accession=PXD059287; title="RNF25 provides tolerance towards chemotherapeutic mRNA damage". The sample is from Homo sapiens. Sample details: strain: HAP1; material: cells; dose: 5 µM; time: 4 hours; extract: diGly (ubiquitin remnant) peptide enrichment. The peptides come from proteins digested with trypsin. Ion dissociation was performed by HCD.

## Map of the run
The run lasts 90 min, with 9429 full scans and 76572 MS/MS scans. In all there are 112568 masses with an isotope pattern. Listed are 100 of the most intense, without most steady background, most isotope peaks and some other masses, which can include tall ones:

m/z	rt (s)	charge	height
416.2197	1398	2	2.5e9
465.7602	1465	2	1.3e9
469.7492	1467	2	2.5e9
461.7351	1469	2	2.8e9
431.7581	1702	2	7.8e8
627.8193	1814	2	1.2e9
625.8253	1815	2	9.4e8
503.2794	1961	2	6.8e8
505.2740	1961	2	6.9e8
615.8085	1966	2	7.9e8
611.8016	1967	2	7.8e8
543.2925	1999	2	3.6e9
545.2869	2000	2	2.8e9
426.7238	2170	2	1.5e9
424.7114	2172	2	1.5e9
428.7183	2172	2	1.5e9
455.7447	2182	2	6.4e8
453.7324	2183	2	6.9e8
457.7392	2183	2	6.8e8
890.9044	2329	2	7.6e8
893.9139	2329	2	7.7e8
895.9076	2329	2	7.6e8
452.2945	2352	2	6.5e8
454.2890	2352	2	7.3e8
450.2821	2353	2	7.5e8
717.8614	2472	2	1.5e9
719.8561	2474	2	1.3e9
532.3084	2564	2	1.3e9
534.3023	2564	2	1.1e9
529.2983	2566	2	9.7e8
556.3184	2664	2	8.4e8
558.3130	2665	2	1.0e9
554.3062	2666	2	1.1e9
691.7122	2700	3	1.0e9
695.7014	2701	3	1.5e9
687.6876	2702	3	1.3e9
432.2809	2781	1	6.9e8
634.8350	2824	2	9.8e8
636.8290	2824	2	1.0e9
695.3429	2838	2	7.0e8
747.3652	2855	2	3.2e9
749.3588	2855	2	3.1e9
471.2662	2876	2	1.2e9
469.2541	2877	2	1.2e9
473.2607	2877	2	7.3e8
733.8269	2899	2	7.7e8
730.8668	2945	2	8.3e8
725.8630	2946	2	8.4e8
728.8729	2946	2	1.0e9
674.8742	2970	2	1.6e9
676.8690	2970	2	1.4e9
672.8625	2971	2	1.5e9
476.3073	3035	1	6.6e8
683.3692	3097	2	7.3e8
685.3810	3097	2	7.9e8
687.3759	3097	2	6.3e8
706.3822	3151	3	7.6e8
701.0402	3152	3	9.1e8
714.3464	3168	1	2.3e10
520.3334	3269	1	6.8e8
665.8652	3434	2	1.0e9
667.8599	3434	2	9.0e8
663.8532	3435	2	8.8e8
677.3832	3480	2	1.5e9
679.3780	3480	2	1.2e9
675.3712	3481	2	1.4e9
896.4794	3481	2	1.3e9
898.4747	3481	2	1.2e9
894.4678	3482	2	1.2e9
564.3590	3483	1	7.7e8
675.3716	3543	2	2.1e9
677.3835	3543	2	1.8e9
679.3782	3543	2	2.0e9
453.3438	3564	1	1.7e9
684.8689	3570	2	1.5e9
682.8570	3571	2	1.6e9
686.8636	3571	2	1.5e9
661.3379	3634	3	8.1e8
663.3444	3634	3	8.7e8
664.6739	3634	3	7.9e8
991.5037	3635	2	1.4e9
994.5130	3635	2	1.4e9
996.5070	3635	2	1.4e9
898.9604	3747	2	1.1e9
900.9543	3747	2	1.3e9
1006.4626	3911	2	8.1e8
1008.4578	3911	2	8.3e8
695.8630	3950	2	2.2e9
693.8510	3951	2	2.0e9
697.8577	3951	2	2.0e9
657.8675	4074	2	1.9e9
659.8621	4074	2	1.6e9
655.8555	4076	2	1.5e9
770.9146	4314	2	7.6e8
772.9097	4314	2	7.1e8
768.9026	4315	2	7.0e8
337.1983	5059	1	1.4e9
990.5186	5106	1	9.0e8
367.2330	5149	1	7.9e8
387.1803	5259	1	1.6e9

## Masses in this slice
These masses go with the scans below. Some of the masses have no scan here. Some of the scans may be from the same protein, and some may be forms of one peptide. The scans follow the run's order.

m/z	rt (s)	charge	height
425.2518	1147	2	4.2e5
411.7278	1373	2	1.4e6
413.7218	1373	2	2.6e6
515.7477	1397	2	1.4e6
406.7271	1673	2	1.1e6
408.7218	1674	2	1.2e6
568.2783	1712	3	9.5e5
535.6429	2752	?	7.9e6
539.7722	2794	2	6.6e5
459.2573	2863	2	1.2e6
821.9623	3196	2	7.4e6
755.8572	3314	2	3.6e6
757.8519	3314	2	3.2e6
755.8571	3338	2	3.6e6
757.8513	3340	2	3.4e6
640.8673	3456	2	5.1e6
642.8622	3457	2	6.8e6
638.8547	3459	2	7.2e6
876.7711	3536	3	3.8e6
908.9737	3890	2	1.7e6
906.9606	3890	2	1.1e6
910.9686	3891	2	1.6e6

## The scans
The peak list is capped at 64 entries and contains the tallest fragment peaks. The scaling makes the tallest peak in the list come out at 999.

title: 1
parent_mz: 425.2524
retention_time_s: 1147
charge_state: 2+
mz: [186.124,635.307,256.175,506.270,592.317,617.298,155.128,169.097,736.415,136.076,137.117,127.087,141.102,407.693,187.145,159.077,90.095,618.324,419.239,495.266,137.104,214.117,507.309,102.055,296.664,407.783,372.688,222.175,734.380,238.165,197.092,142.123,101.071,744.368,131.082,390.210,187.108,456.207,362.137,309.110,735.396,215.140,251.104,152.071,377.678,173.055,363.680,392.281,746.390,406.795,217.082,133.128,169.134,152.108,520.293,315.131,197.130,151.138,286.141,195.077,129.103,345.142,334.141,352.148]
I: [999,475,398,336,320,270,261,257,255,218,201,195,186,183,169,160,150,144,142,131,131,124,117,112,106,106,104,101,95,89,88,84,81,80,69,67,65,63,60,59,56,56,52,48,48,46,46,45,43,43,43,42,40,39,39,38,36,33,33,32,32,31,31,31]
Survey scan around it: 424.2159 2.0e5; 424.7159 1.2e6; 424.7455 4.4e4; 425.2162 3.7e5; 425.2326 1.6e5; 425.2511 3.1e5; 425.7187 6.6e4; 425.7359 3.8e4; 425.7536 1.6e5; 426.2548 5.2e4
Interpretation: LTQDAVAK[Label:2H(4)] (90%)
Protein: RNA transcription, translation and transport factor protein (RTRAF, Q9Y224)
Peak labels:
- 101.071: immonium Q
- 133.128: y1-H2O
- 151.138: y1
- 187.145: a2
- 197.130: b2-H2O
- 215.140: b2
- 222.175: y2
- 392.281: y4
- 507.309: y5
- 736.415: y7

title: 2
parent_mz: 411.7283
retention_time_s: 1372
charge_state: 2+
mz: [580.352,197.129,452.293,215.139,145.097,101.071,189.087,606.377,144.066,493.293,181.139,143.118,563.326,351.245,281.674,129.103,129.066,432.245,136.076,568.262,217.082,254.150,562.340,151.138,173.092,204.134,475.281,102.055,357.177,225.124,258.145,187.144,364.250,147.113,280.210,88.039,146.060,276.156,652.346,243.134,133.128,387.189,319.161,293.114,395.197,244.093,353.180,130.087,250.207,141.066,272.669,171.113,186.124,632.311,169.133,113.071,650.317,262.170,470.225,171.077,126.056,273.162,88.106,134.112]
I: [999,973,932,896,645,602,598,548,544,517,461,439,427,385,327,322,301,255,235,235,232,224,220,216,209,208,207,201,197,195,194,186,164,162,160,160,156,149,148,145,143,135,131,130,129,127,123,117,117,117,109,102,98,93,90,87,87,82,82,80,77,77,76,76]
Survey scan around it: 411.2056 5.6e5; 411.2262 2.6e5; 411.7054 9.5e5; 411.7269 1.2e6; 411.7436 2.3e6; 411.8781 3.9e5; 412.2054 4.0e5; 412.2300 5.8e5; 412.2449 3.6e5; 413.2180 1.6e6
Interpretation: SEIENVK[Label:2H(4)] (99%)
Protein: Keratin, type II cytoskeletal 71 (KRT71, Q3SY84) (or a close relative), a common contaminant
Peak labels:
- 102.055: immonium E
- 133.128: y1-H2O
- 134.112: y1-NH3
- 151.138: y1
- 189.087: a2
- 217.082: b2
- 250.207: y2
- 364.250: y3
- 475.281: y4-H2O
- 493.293: y4
- 606.377: y5

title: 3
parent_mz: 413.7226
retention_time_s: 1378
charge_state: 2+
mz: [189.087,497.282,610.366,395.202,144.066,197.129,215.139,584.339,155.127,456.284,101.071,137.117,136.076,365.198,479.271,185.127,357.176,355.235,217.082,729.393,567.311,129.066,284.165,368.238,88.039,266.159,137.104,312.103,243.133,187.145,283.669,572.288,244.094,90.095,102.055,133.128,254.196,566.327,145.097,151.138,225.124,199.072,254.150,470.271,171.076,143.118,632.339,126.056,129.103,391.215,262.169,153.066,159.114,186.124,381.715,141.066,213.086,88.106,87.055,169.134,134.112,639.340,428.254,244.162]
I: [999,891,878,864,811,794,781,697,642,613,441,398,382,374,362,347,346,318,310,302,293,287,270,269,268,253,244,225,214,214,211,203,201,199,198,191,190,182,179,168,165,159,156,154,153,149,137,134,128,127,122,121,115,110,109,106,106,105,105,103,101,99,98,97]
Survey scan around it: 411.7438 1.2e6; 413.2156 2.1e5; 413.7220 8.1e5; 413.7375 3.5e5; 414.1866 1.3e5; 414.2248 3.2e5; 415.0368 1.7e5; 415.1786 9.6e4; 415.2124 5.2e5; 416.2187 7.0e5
Against scan 2, this peptide measures about 3.99 Da heavier. The peaks in common include that scan's b2. Moved by the same mass: that scan's y1 to 155.127, y2 to 254.196, y3 to 368.238, y4 to 497.282, y5 to 610.366.
Interpretation: SEIENVK[Label:13C(6)15N(2)] (99%)
Protein: Keratin, type II cytoskeletal 71 (KRT71, Q3SY84) (or a close relative), a common contaminant
Peak labels:
- 87.055: immonium N
- 102.055: immonium E
- 137.117: y1-H2O
- 155.127: y1
- 189.087: a2
- 199.072: b2-H2O
- 217.082: b2
- 254.196: y2
- 357.176: internal-IEN
- 368.238: y3
- 479.271: y4-H2O
- 497.282: y4
- 610.366: y5

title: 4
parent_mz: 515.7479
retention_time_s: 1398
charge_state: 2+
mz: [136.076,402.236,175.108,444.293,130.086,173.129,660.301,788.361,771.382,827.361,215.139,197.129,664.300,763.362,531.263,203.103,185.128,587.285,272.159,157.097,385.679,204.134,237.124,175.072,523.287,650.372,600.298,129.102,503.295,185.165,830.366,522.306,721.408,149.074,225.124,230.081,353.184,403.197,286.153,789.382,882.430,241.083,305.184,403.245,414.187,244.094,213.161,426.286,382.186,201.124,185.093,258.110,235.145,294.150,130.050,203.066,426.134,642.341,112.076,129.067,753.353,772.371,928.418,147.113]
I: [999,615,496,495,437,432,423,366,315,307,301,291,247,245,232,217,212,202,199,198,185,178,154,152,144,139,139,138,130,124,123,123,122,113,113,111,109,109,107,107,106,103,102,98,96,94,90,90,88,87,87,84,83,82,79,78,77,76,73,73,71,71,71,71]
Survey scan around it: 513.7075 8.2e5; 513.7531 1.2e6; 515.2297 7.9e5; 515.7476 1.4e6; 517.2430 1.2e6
Interpretation: ELQEQMSR[Label:13C(6)15N(4)] (99%)
Protein: eIF5-mimic protein 2 (BZW1, Q7L1Q6)
Peak labels:
- 185.128: y1
- 215.139: a2
- 225.124: b2-H2O
- 272.159: y2
- 353.184: b3-H2O
- 385.679: y6-H2O++
- 403.197: y3
- 531.263: y4
- 660.301: y5
- 788.361: y6

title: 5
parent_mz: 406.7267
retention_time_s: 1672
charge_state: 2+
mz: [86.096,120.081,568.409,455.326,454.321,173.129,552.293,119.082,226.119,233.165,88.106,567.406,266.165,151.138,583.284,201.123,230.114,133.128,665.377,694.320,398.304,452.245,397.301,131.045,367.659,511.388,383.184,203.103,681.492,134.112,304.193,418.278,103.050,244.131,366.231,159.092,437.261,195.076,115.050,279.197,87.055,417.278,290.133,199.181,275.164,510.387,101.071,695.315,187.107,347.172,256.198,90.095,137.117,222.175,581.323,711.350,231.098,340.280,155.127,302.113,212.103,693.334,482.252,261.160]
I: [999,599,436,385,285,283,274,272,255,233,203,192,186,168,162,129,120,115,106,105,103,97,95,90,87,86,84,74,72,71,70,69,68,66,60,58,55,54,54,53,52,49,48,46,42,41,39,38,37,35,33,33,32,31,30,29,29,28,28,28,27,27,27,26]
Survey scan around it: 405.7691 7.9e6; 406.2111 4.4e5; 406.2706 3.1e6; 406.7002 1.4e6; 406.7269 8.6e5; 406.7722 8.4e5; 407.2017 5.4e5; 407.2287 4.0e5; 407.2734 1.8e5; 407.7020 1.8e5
Interpretation: FLDASGAK[Label:2H(4)] (98%)
Protein: eIF5-mimic protein 2 (BZW1, Q7L1Q6)
Peak labels:
- 86.096: immonium L/I
- 120.081: immonium F
- 133.128: y1-H2O
- 134.112: y1-NH3
- 151.138: y1
- 222.175: y2
- 233.165: a2
- 261.160: b2
- 279.197: y3
- 366.231: y4
- 437.261: y5
- 552.293: y6
- 665.377: y7

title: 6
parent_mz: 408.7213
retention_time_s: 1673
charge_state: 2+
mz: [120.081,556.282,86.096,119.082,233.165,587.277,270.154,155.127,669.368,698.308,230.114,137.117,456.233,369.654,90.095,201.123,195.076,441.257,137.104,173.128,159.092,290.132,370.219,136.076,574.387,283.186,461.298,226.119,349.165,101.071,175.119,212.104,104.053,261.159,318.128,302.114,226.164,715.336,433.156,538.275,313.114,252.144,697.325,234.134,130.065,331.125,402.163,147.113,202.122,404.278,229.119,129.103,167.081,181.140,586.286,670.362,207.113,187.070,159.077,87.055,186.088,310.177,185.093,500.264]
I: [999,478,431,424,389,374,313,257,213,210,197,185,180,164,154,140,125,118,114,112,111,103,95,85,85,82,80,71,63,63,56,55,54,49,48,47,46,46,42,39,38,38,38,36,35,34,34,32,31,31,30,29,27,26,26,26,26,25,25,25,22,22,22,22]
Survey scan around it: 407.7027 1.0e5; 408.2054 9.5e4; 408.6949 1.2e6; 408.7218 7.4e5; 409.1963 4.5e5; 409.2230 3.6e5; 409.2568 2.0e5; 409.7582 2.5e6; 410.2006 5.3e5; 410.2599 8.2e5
Relative to scan 5, the neutral mass is about 3.99 Da heavier. Shared peaks include scan 5's b2. Shifted by that mass: that scan's y1 to 155.127, y2 to 226.164, y3 to 283.186, y4 to 370.219, y5 to 441.257.
Interpretation: FLDASGAK[Label:13C(6)15N(2)] (99%)
Protein: eIF5-mimic protein 2 (BZW1, Q7L1Q6)
Peak labels:
- 86.096: immonium L/I
- 120.081: immonium F
- 137.117: y1-H2O
- 155.127: y1
- 159.077: internal-AS
- 187.070: internal-DA
- 201.123: internal-LD-CO
- 226.164: y2
- 229.119: internal-LD
- 233.165: a2
- 261.159: b2
- 283.186: y3
- 331.125: internal-DASG
- 370.219: y4
- 441.257: y5
- 538.275: y6-H2O
- 556.282: y6
- 669.368: y7

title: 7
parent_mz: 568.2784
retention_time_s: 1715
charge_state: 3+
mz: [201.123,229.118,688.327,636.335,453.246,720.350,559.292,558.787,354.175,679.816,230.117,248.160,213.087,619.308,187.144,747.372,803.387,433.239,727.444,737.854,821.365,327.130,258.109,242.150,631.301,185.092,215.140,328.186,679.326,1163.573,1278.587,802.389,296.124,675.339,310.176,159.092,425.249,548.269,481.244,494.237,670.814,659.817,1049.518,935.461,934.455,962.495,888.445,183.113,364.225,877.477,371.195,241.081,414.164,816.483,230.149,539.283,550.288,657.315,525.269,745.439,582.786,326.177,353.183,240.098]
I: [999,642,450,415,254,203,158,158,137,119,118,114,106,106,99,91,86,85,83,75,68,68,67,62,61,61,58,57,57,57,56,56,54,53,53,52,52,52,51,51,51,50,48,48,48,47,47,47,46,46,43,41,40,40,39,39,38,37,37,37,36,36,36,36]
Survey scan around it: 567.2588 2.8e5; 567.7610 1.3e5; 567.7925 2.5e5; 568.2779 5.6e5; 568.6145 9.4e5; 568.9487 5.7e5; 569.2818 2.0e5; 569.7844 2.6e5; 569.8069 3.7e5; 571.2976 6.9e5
Interpretation: DLVPDNSK[GG]TADNATK (99%)
Protein: RNA transcription, translation and transport factor protein (RTRAF, Q9Y224)
Peak labels:
- 185.092: internal-PD-CO
- 201.123: a2
- 213.087: internal-PD
- 229.118: b2
- 230.149: y2-H2O
- 248.160: y2
- 310.176: b3-H2O
- 327.130: internal-PDN
- 328.186: b3
- 414.164: internal-PDNS
- 433.239: y4
- 525.269: y9++
- 548.269: y5
- 619.308: y6
- 679.326: y12-H2O++
- 679.816: y12-NH3++
- 688.327: y12++
- 720.350: y7
- 737.854: y13++
- 962.495: y8
- 1049.518: y9
- 1163.573: y10
- 1278.587: y11

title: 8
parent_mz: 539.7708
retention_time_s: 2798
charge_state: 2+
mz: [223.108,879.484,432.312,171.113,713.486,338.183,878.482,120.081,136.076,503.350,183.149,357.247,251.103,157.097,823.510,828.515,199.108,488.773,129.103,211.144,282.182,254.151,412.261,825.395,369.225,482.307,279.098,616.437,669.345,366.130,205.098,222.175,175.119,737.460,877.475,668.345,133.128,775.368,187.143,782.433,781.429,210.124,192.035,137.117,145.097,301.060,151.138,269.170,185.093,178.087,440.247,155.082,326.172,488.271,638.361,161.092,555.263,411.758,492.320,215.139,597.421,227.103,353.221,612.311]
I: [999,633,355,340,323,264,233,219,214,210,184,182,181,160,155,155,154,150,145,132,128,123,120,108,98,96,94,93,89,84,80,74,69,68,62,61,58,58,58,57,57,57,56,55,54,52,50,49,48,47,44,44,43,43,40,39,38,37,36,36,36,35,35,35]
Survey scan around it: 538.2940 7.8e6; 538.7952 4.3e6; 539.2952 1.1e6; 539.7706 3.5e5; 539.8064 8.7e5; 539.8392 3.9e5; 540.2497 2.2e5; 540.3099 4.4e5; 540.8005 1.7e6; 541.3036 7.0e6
Interpretation: FGVYDIDNK[Label:13C(6)15N(2)] (55%) / none of these (45%)
Protein: Copine-3 (CPNE3, O75131), if the peptide is right
Peak labels:
- 120.081: immonium F
- 136.076: immonium Y
- 137.117: y1-H2O
- 205.098: b2
- 269.170: y2
- 612.311: y5
- 775.368: y6

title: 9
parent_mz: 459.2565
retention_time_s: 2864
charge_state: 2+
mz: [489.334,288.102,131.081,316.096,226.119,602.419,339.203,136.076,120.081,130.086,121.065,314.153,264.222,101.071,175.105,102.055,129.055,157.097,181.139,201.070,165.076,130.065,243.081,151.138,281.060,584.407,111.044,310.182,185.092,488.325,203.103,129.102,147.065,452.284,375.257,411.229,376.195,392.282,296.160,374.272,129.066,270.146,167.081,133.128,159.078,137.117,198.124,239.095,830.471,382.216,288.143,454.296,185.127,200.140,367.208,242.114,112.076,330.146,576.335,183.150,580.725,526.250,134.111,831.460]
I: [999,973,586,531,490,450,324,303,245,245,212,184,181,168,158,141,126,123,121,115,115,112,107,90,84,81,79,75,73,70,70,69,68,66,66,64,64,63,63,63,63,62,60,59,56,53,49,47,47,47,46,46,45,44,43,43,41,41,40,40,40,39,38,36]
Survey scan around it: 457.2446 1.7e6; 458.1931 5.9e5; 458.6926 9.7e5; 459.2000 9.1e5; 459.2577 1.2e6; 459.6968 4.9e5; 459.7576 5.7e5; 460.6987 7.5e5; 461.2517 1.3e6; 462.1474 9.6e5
Interpretation: SC[+125.0477]LPQIK[+4.0251] (90%)
Protein: Copine-3 (CPNE3, O75131)
Peak labels:
- 101.071: immonium Q
- 133.128: y1-H2O
- 134.111: y1-NH3
- 151.138: y1
- 264.222: y2
- 288.102: a2
- 316.096: b2
- 339.203: internal-LPQ
- 374.272: y3-H2O
- 375.257: y3-NH3
- 392.282: y3
- 452.284: internal-LPQI
- 489.334: y4
- 602.419: y5
- 830.471: y6

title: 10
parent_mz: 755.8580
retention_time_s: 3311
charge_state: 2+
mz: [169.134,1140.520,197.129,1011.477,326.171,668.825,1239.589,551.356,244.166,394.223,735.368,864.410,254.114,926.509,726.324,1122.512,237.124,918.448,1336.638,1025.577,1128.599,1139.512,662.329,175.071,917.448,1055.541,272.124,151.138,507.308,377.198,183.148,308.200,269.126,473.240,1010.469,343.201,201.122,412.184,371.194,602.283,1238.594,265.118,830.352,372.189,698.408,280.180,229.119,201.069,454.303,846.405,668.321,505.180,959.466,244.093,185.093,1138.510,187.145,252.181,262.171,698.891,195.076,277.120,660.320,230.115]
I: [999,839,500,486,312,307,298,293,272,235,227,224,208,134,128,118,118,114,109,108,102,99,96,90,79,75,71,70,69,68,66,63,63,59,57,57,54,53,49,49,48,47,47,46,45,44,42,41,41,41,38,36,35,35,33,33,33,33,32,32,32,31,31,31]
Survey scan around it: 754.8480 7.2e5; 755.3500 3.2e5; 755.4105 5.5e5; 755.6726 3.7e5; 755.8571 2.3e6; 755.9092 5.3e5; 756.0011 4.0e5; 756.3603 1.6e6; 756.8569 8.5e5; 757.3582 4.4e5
Interpretation: SSPVEFEC[+125.0477]INEK[+4.0251] (90%)
Protein: Copine-3 (CPNE3, O75131)
Peak labels:
- 151.138: y1
- 169.134: internal-PV-CO
- 175.071: b2
- 185.093: internal-SP
- 197.129: internal-PV
- 201.122: internal-VE-CO
- 229.119: internal-VE
- 244.093: internal-NE
- 254.114: b3-H2O
- 262.171: y2-H2O
- 272.124: b3
- 277.120: internal-EF
- 280.180: y2
- 326.171: internal-PVE
- 343.201: a4
- 371.194: b4
- 377.198: y3-NH3
- 394.223: y3
- 473.240: internal-PVEF
- 507.308: y4
- 602.283: internal-PVEFE
- 668.825: y10++
- 735.368: y5
- 846.405: y6-H2O
- 864.410: y6
- 1011.477: y7
- 1122.512: y8-H2O
- 1140.520: y8
- 1239.589: y9
- 1336.638: y10

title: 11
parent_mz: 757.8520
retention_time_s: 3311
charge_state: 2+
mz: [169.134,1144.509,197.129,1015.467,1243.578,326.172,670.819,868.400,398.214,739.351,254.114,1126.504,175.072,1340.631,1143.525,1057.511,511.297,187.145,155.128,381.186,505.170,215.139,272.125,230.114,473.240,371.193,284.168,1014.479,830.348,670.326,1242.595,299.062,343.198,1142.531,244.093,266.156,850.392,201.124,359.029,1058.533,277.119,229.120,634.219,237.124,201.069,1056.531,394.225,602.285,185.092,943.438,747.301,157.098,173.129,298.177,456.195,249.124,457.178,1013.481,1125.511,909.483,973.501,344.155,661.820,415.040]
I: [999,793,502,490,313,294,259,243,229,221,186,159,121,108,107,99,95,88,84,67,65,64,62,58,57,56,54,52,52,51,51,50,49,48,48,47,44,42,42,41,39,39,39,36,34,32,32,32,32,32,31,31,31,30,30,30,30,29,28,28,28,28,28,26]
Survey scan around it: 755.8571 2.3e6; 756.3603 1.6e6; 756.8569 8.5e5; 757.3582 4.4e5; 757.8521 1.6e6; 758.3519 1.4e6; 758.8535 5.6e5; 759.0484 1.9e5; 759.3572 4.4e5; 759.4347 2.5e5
Against scan 10, the neutral mass is about 3.99 Da heavier. Shared peaks include scan 10's b2, b3 and b4. Shifted by that mass: that scan's y1 to 155.128, y2 to 284.168, y3 to 398.214, y4 to 511.297, y5 to 739.351.
Interpretation: SSPVEFEC[+125.0477]INEK[+8.0142] (90%)
Protein: Copine-3 (CPNE3, O75131)
Peak labels:
- 155.128: y1
- 157.098: internal-SP-CO
- 169.134: internal-PV-CO
- 175.072: b2
- 185.092: internal-SP
- 197.129: internal-PV
- 201.124: internal-VE-CO
- 229.120: internal-VE
- 244.093: internal-NE
- 249.124: internal-EF-CO
- 254.114: b3-H2O
- 266.156: y2-H2O
- 272.125: b3
- 277.119: internal-EF
- 284.168: y2
- 326.172: internal-PVE
- 343.198: a4
- 371.193: b4
- 381.186: y3-NH3
- 398.214: y3
- 456.195: internal-C[+125.0477]IN
- 473.240: internal-PVEF
- 511.297: y4
- 602.285: internal-PVEFE
- 634.219: internal-EFEC[+125.0477]
- 661.820: y10-H2O++
- 670.819: y10++
- 739.351: y5
- 850.392: y6-H2O
- 868.400: y6
- 1015.467: y7
- 1126.504: y8-H2O
- 1144.509: y8
- 1243.578: y9
- 1340.631: y10

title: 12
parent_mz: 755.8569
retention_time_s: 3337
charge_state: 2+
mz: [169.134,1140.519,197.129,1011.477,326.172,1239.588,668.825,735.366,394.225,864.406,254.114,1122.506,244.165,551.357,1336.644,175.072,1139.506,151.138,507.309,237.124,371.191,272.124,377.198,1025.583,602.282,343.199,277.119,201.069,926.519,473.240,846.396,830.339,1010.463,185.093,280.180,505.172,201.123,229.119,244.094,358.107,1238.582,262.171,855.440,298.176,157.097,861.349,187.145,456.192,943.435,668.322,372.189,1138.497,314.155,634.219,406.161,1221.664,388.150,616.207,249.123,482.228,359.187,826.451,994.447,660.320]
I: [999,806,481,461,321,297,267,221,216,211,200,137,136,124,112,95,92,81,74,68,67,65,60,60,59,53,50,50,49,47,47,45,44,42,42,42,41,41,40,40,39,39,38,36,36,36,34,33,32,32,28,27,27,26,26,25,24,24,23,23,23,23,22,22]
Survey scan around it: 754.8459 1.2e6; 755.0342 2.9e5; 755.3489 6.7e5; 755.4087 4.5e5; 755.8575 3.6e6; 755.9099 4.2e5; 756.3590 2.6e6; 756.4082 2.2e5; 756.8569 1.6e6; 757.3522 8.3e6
Same precursor as scan 10 and at about the same time. The peaks in common include scan 10's y4, y5, y6, y7, y8, y9, y10 and y10++.
Interpretation: SSPVEFEC[+125.0477]INEK[+4.0251] (90%)
Protein: Copine-3 (CPNE3, O75131)
Peak labels:
- 151.138: y1
- 157.097: internal-SP-CO
- 169.134: internal-PV-CO
- 175.072: b2
- 185.093: internal-SP
- 197.129: internal-PV
- 201.123: internal-VE-CO
- 229.119: internal-VE
- 244.094: internal-NE
- 249.123: internal-EF-CO
- 254.114: b3-H2O
- 262.171: y2-H2O
- 272.124: b3
- 277.119: internal-EF
- 280.180: y2
- 326.172: internal-PVE
- 343.199: a4
- 358.107: internal-EC[+125.0477]
- 371.191: b4
- 377.198: y3-NH3
- 388.150: internal-EFE-H2O
- 394.225: y3
- 406.161: internal-EFE
- 456.192: internal-C[+125.0477]IN
- 473.240: internal-PVEF
- 482.228: b5-H2O
- 505.172: internal-FEC[+125.0477]
- 507.309: y4
- 602.282: internal-PVEFE
- 634.219: internal-EFEC[+125.0477]
- 668.825: y10++
- 735.366: y5
- 830.339: internal-PVEFEC[+125.0477]
- 846.396: y6-H2O
- 864.406: y6
- 994.447: y7-NH3
- 1011.477: y7
- 1122.506: y8-H2O
- 1140.519: y8
- 1239.588: y9
- 1336.644: y10

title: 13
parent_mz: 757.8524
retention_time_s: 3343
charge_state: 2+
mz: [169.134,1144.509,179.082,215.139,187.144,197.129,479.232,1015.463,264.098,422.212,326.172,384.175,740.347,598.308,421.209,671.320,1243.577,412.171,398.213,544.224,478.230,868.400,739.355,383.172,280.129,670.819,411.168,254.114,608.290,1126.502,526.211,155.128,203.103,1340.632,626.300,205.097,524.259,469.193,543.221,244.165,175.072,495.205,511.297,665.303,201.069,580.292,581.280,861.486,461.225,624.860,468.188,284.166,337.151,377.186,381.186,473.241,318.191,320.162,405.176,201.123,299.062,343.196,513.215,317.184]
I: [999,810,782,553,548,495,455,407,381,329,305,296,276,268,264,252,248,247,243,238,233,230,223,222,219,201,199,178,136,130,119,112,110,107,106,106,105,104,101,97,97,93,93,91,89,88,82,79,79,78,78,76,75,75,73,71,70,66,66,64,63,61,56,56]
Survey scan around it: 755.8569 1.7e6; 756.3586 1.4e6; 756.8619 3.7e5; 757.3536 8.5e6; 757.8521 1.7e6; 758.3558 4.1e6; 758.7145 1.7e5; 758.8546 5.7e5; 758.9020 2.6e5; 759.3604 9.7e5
Same precursor as scan 11. Recurring here: that scan's y4, y5, y6, y7, y8, y9, y10 and y10++.
Interpretation: SSPVEFEC[+125.0477]INEK[+8.0142] (90%)
Protein: Copine-3 (CPNE3, O75131)
Peak labels:
- 155.128: y1
- 175.072: b2
- 254.114: b3-H2O
- 326.172: internal-PVE
- 381.186: y3-NH3
- 398.213: y3
- 473.241: internal-PVEF
- 511.297: y4
- 670.819: y10++
- 671.320: y10++ 13C
- 739.355: y5
- 868.400: y6
- 1015.463: y7
- 1126.502: y8-H2O
- 1144.509: y8
- 1243.577: y9
- 1340.632: y10

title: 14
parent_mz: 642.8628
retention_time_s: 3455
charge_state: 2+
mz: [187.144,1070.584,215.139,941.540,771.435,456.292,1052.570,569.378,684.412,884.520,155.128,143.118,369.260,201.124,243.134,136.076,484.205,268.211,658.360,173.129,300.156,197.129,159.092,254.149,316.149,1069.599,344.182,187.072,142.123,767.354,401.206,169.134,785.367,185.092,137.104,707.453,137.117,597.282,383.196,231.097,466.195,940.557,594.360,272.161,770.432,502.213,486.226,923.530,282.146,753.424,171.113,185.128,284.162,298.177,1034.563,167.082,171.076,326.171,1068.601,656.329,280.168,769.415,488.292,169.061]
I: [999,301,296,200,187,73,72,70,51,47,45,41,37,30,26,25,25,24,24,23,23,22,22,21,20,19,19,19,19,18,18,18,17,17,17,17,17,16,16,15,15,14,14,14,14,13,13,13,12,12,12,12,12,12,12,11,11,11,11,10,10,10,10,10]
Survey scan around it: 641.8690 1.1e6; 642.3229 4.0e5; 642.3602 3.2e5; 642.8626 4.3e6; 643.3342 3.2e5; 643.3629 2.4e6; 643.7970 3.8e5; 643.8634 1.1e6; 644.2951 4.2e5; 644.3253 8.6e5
Interpretation: TLEGLSDLSTIK[Label:13C(6)15N(2)] (99%)
Protein: E3 SUMO-protein ligase PIAS2 (PIAS2, O75928)
Peak labels:
- 137.117: y1-H2O
- 143.118: internal-GL-CO
- 155.128: y1
- 169.061: internal-EG-H2O
- 171.113: internal-GL
- 173.129: internal-LS-CO
- 187.072: internal-EG
- 187.144: a2
- 197.129: b2-H2O
- 201.124: internal-LS
- 215.139: b2
- 243.134: internal-LE
- 268.211: y2
- 282.146: internal-LEG-H2O
- 300.156: internal-LEG
- 316.149: internal-LSD
- 326.171: b3-H2O
- 344.182: b3
- 369.260: y3
- 383.196: b4-H2O
- 401.206: b4
- 456.292: y4
- 569.378: y5
- 753.424: y7-H2O
- 771.435: y7
- 884.520: y8
- 923.530: y9-H2O
- 941.540: y9
- 1052.570: y10-H2O
- 1070.584: y10

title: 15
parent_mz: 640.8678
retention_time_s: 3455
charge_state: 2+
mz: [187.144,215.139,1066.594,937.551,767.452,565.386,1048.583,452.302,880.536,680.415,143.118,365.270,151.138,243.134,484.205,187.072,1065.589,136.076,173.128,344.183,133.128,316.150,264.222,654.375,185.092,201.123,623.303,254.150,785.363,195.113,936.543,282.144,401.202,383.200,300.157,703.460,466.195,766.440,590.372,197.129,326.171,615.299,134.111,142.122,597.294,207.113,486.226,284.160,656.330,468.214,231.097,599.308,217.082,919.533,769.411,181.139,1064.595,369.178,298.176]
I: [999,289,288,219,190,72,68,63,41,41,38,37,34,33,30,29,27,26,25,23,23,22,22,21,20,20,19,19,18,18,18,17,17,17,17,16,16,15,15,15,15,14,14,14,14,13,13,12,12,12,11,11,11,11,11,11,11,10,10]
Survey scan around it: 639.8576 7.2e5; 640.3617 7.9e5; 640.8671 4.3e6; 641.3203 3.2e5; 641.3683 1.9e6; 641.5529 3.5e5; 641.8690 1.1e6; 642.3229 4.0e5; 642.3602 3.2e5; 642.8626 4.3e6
Against scan 14, this peptide measures about 3.99 Da lighter. Shared peaks include that scan's b2, b3 and b4. Shifted by that mass: scan 14's y1 to 151.138, y2 to 264.222, y3 to 365.270, y4 to 452.302, y5 to 565.386.
Interpretation: TLEGLSDLSTIK[Label:2H(4)] (99%)
Protein: E3 SUMO-protein ligase PIAS2 (PIAS2, O75928)
Peak labels:
- 133.128: y1-H2O
- 134.111: y1-NH3
- 151.138: y1
- 173.128: internal-LS-CO
- 187.072: internal-EG
- 187.144: a2
- 197.129: b2-H2O
- 201.123: internal-LS
- 215.139: b2
- 243.134: internal-LE
- 264.222: y2
- 282.144: internal-LEG-H2O
- 300.157: internal-LEG
- 316.150: internal-LSD
- 326.171: b3-H2O
- 344.183: b3
- 365.270: y3
- 401.202: b4
- 452.302: y4
- 565.386: y5
- 680.415: y6
- 767.452: y7
- 880.536: y8
- 919.533: y9-H2O
- 937.551: y9
- 1048.583: y10-H2O
- 1066.594: y10

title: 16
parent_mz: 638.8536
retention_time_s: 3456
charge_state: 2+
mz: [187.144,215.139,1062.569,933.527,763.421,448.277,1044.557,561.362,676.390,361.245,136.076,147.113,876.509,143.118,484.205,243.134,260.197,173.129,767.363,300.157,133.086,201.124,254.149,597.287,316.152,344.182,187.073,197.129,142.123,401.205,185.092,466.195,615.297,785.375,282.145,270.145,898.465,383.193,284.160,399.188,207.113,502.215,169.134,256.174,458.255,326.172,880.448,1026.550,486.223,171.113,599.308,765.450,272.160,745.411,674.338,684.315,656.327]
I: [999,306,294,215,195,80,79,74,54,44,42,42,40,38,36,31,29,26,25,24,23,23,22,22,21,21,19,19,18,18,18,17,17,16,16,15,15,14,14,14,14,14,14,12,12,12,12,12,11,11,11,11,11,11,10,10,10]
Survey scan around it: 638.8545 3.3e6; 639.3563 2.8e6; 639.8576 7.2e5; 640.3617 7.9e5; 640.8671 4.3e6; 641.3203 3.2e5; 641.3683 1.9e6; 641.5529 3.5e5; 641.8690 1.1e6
Compared with scan 15, this peptide measures about 4.03 Da lighter. Shared peaks include scan 15's b2, b3 and b4. Shifted by that mass: that scan's y1 to 147.113, y2 to 260.197, y3 to 361.245, y4 to 448.277, y5 to 561.362.
Interpretation: TLEGLSDLSTIK (99%)
Protein: E3 SUMO-protein ligase PIAS2 (PIAS2, O75928)
Peak labels:
- 143.118: internal-GL-CO
- 147.113: y1
- 171.113: internal-GL
- 173.129: internal-LS-CO
- 187.073: internal-EG
- 187.144: a2
- 197.129: b2-H2O
- 201.124: internal-LS
- 215.139: b2
- 243.134: internal-LE
- 260.197: y2
- 282.145: internal-LEG-H2O
- 300.157: internal-LEG
- 316.152: internal-LSD
- 326.172: b3-H2O
- 344.182: b3
- 361.245: y3
- 383.193: b4-H2O
- 401.205: b4
- 448.277: y4
- 561.362: y5
- 676.390: y6
- 745.411: y7-H2O
- 763.421: y7
- 876.509: y8
- 933.527: y9
- 1044.557: y10-H2O
- 1062.569: y10

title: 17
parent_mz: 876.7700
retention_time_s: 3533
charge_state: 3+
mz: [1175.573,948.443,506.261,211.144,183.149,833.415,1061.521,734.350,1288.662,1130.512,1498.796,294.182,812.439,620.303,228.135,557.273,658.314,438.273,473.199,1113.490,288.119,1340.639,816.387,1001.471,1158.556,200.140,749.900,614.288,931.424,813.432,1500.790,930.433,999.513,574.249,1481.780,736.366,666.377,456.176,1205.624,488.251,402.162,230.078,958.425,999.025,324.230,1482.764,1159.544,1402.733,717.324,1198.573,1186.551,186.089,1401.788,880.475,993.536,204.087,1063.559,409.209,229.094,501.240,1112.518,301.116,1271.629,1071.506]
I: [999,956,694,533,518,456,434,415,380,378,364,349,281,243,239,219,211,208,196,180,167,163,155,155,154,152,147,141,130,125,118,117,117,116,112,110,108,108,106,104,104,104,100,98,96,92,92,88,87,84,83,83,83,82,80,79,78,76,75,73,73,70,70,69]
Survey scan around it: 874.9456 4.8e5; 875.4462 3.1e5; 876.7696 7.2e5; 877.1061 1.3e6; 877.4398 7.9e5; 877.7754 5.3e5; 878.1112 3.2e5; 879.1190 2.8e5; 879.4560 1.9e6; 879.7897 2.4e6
Interpretation: TADNATK[GG]NAEPLINLDVNNPDFK (99%)
Protein: RNA transcription, translation and transport factor protein (RTRAF, Q9Y224)
Peak labels:
- 183.149: internal-PL-CO
- 186.089: internal-NA
- 200.140: internal-IN-CO
- 211.144: internal-PL
- 228.135: internal-IN
- 229.094: internal-NN
- 230.078: internal-DN
- 288.119: b3
- 294.182: y2
- 301.116: internal-ADN
- 324.230: internal-PLI
- 402.162: b4
- 409.209: y3
- 438.273: internal-PLIN
- 456.176: b5-NH3
- 473.199: b5
- 488.251: y4-H2O
- 501.240: b9++
- 506.261: y4
- 557.273: internal-K[GG]NAE
- 574.249: b6
- 614.288: b11++
- 620.303: y5
- 717.324: y6-NH3
- 734.350: y6
- 749.900: y13++
- 816.387: b7
- 833.415: y7
- 930.433: b8
- 931.424: y8-NH3
- 948.443: y8
- 1001.471: b9
- 1061.521: y9
- 1112.518: b10-H2O
- 1113.490: b10-NH3
- 1130.512: b10
- 1158.556: y10-NH3
- 1159.544: b21-NH3++
- 1175.573: y10
- 1271.629: y11-NH3
- 1288.662: y11
- 1340.639: b12
- 1481.780: y13-NH3
- 1498.796: y13

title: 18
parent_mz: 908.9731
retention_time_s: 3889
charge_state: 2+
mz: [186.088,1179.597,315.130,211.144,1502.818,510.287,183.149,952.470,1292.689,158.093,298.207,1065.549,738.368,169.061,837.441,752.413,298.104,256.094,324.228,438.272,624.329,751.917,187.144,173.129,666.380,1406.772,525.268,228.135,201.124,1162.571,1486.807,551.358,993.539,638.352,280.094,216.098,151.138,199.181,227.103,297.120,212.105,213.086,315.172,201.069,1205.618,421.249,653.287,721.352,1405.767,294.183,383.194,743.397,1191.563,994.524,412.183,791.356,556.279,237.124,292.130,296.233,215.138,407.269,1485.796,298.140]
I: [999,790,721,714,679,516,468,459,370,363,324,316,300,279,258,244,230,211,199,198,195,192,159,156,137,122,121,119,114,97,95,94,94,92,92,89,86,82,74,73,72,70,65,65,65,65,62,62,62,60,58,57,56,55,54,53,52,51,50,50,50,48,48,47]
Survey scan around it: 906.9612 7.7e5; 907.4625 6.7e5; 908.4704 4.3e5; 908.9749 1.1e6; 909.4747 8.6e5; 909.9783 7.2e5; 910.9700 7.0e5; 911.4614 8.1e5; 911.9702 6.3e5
Interpretation: NAEPLINLDVNNPDFK[Label:2H(4)] (99%)
Protein: RNA transcription, translation and transport factor protein (RTRAF, Q9Y224)
Peak labels:
- 151.138: y1
- 158.093: a2
- 169.061: b2-NH3
- 183.149: internal-PL-CO
- 186.088: b2
- 211.144: internal-PL
- 212.105: internal-NP
- 213.086: internal-PD
- 227.103: internal-EP
- 228.135: internal-IN
- 297.120: b3-H2O
- 298.104: b3-NH3
- 298.140: internal-AEP
- 298.207: y2
- 315.130: b3
- 324.228: internal-PLI
- 412.183: b4
- 438.272: internal-PLIN
- 510.287: y4
- 525.268: b5
- 551.358: internal-PLINL
- 624.329: y5
- 638.352: b6
- 666.380: internal-PLINLD
- 721.352: y6-NH3
- 738.368: y6
- 743.397: y13-NH3++
- 751.917: y13++
- 752.413: y13++ 13C
- 837.441: y7
- 952.470: y8
- 1065.549: y9
- 1162.571: y10-NH3
- 1179.597: y10
- 1292.689: y11
- 1405.767: y12
- 1485.796: y13-NH3
- 1502.818: y13

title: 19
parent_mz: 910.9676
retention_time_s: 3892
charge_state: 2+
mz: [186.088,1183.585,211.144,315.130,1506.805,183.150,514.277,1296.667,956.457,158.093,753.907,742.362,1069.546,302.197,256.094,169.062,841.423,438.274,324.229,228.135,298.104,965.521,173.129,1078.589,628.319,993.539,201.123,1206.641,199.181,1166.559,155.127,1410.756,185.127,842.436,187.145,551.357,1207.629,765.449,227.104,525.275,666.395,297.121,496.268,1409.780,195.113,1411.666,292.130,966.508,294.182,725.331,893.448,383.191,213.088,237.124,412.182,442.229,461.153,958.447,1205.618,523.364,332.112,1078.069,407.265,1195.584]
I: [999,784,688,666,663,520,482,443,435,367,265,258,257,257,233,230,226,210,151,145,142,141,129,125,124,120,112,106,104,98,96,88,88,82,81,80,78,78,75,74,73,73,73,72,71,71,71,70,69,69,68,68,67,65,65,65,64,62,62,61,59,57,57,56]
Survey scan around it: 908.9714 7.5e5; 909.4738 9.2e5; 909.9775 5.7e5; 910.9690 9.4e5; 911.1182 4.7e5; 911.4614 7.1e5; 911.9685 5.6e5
Relative to scan 18, this peptide measures about 3.99 Da heavier. Shared peaks include scan 18's b2, b3 and b4. Moved by the same mass: that scan's y1 to 155.127, y2 to 302.197, y4 to 514.277, y5 to 628.319, y6 to 742.362.
Interpretation: NAEPLINLDVNNPDFK[Label:13C(6)15N(2)] (99%)
Protein: RNA transcription, translation and transport factor protein (RTRAF, Q9Y224)
Peak labels:
- 155.127: y1
- 158.093: a2
- 169.062: b2-NH3
- 183.150: internal-PL-CO
- 186.088: b2
- 211.144: internal-PL
- 213.088: internal-PD
- 227.104: internal-EP
- 228.135: internal-IN
- 297.121: b3-H2O
- 298.104: b3-NH3
- 302.197: y2
- 315.130: b3
- 324.229: internal-PLI
- 412.182: b4
- 438.274: internal-PLIN
- 442.229: internal-NLDV
- 496.268: y4-H2O
- 514.277: y4
- 551.357: internal-PLINL
- 628.319: y5
- 725.331: y6-NH3
- 742.362: y6
- 753.907: y13++
- 841.423: y7
- 956.457: y8
- 1069.546: y9
- 1166.559: y10-NH3
- 1183.585: y10
- 1296.667: y11
- 1506.805: y13

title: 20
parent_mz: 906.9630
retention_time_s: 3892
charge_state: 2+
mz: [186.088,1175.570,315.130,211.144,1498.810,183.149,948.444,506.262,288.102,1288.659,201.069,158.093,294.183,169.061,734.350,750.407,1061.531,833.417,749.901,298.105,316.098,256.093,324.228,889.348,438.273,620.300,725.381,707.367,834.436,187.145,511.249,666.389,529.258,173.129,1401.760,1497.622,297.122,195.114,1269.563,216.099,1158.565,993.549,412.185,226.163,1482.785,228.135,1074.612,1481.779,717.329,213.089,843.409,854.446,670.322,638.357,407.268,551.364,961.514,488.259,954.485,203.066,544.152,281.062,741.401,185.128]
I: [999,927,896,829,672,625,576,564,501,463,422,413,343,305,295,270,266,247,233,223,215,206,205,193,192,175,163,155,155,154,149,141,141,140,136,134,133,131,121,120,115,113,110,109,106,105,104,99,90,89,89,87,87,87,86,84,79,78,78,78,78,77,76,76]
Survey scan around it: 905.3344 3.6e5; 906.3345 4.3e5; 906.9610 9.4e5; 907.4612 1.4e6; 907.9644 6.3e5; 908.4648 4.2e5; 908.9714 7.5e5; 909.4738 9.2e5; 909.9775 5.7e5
Against scan 18, the neutral mass is about 4.02 Da lighter. Shared peaks include that scan's b2, b3, b4 and b6. Moved by the same mass: scan 18's y2 to 294.183, y4 to 506.262, y5 to 620.300, y6 to 734.350, y7 to 833.417.
Interpretation: NAEPLINLDVNNPDFK (99%)
Protein: RNA transcription, translation and transport factor protein (RTRAF, Q9Y224)
Peak labels:
- 158.093: a2
- 169.061: b2-NH3
- 183.149: internal-PL-CO
- 186.088: b2
- 211.144: internal-PL
- 213.089: internal-PD
- 228.135: internal-IN
- 294.183: y2
- 297.122: b3-H2O
- 298.105: b3-NH3
- 315.130: b3
- 324.228: internal-PLI
- 412.185: b4
- 438.273: internal-PLIN
- 506.262: y4
- 620.300: y5
- 638.357: b6
- 666.389: internal-PLINLD
- 717.329: y6-NH3
- 734.350: y6
- 749.901: y13++
- 750.407: y13++ 13C
- 833.417: y7
- 948.444: y8
- 1061.531: y9
- 1175.570: y10
- 1288.659: y11
- 1481.779: y13-NH3
- 1482.785: y13-NH3 13C
- 1498.810: y13

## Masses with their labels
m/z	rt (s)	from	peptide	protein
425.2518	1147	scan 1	LTQDAVAK[Label:2H(4)]	RTRAF
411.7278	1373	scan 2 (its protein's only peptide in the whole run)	SEIENVK[Label:2H(4)]	KRT71 (or a close relative), a contaminant (rests on one peptide)
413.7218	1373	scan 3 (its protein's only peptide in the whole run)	SEIENVK[Label:13C(6)15N(2)]	KRT71 (or a close relative), a contaminant (rests on one peptide)
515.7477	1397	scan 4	ELQEQMSR[Label:13C(6)15N(4)]	BZW1
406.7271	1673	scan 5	FLDASGAK[Label:2H(4)]	BZW1
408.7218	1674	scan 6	FLDASGAK[Label:13C(6)15N(2)]	BZW1
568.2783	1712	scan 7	DLVPDNSK[GG]TADNATK	RTRAF
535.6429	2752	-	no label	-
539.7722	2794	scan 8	FGVYDIDNK[Label:13C(6)15N(2)] (uncertain)	CPNE3, if the peptide is right
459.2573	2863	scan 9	SC[+125.0477]LPQIK[+4.0251]	CPNE3
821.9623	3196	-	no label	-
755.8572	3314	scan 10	SSPVEFEC[+125.0477]INEK[+4.0251]	CPNE3
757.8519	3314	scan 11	SSPVEFEC[+125.0477]INEK[+8.0142]	CPNE3
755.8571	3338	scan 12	SSPVEFEC[+125.0477]INEK[+4.0251]	CPNE3
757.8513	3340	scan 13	SSPVEFEC[+125.0477]INEK[+8.0142]	CPNE3
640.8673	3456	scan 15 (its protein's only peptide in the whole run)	TLEGLSDLSTIK[Label:2H(4)]	PIAS2 (rests on one peptide)
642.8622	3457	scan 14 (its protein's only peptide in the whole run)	TLEGLSDLSTIK[Label:13C(6)15N(2)]	PIAS2 (rests on one peptide)
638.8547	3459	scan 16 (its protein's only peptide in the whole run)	TLEGLSDLSTIK	PIAS2 (rests on one peptide)
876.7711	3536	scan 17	TADNATK[GG]NAEPLINLDVNNPDFK	RTRAF
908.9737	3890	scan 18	NAEPLINLDVNNPDFK[Label:2H(4)]	RTRAF
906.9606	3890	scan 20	NAEPLINLDVNNPDFK	RTRAF
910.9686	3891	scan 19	NAEPLINLDVNNPDFK[Label:13C(6)15N(2)]	RTRAF

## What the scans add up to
- Scans 1, 7, 17, 18, 19 and 20: 4 peptides of RNA transcription, translation and transport factor protein (RTRAF, Q9Y224). These scans cover residues 101-131 and 164-171 of its 244 residues.
- Scans 4, 5 and 6: 2 peptides of eIF5-mimic protein 2 (BZW1, Q7L1Q6). These scans cover residues 53-60 and 260-267 of its 419 residues.
- Scans 9, 10, 11, 12 and 13: 2 peptides of Copine-3 (CPNE3, O75131). These scans cover residues 242-253 and 384-390 of its 537 residues. Scan 8 may belong here too.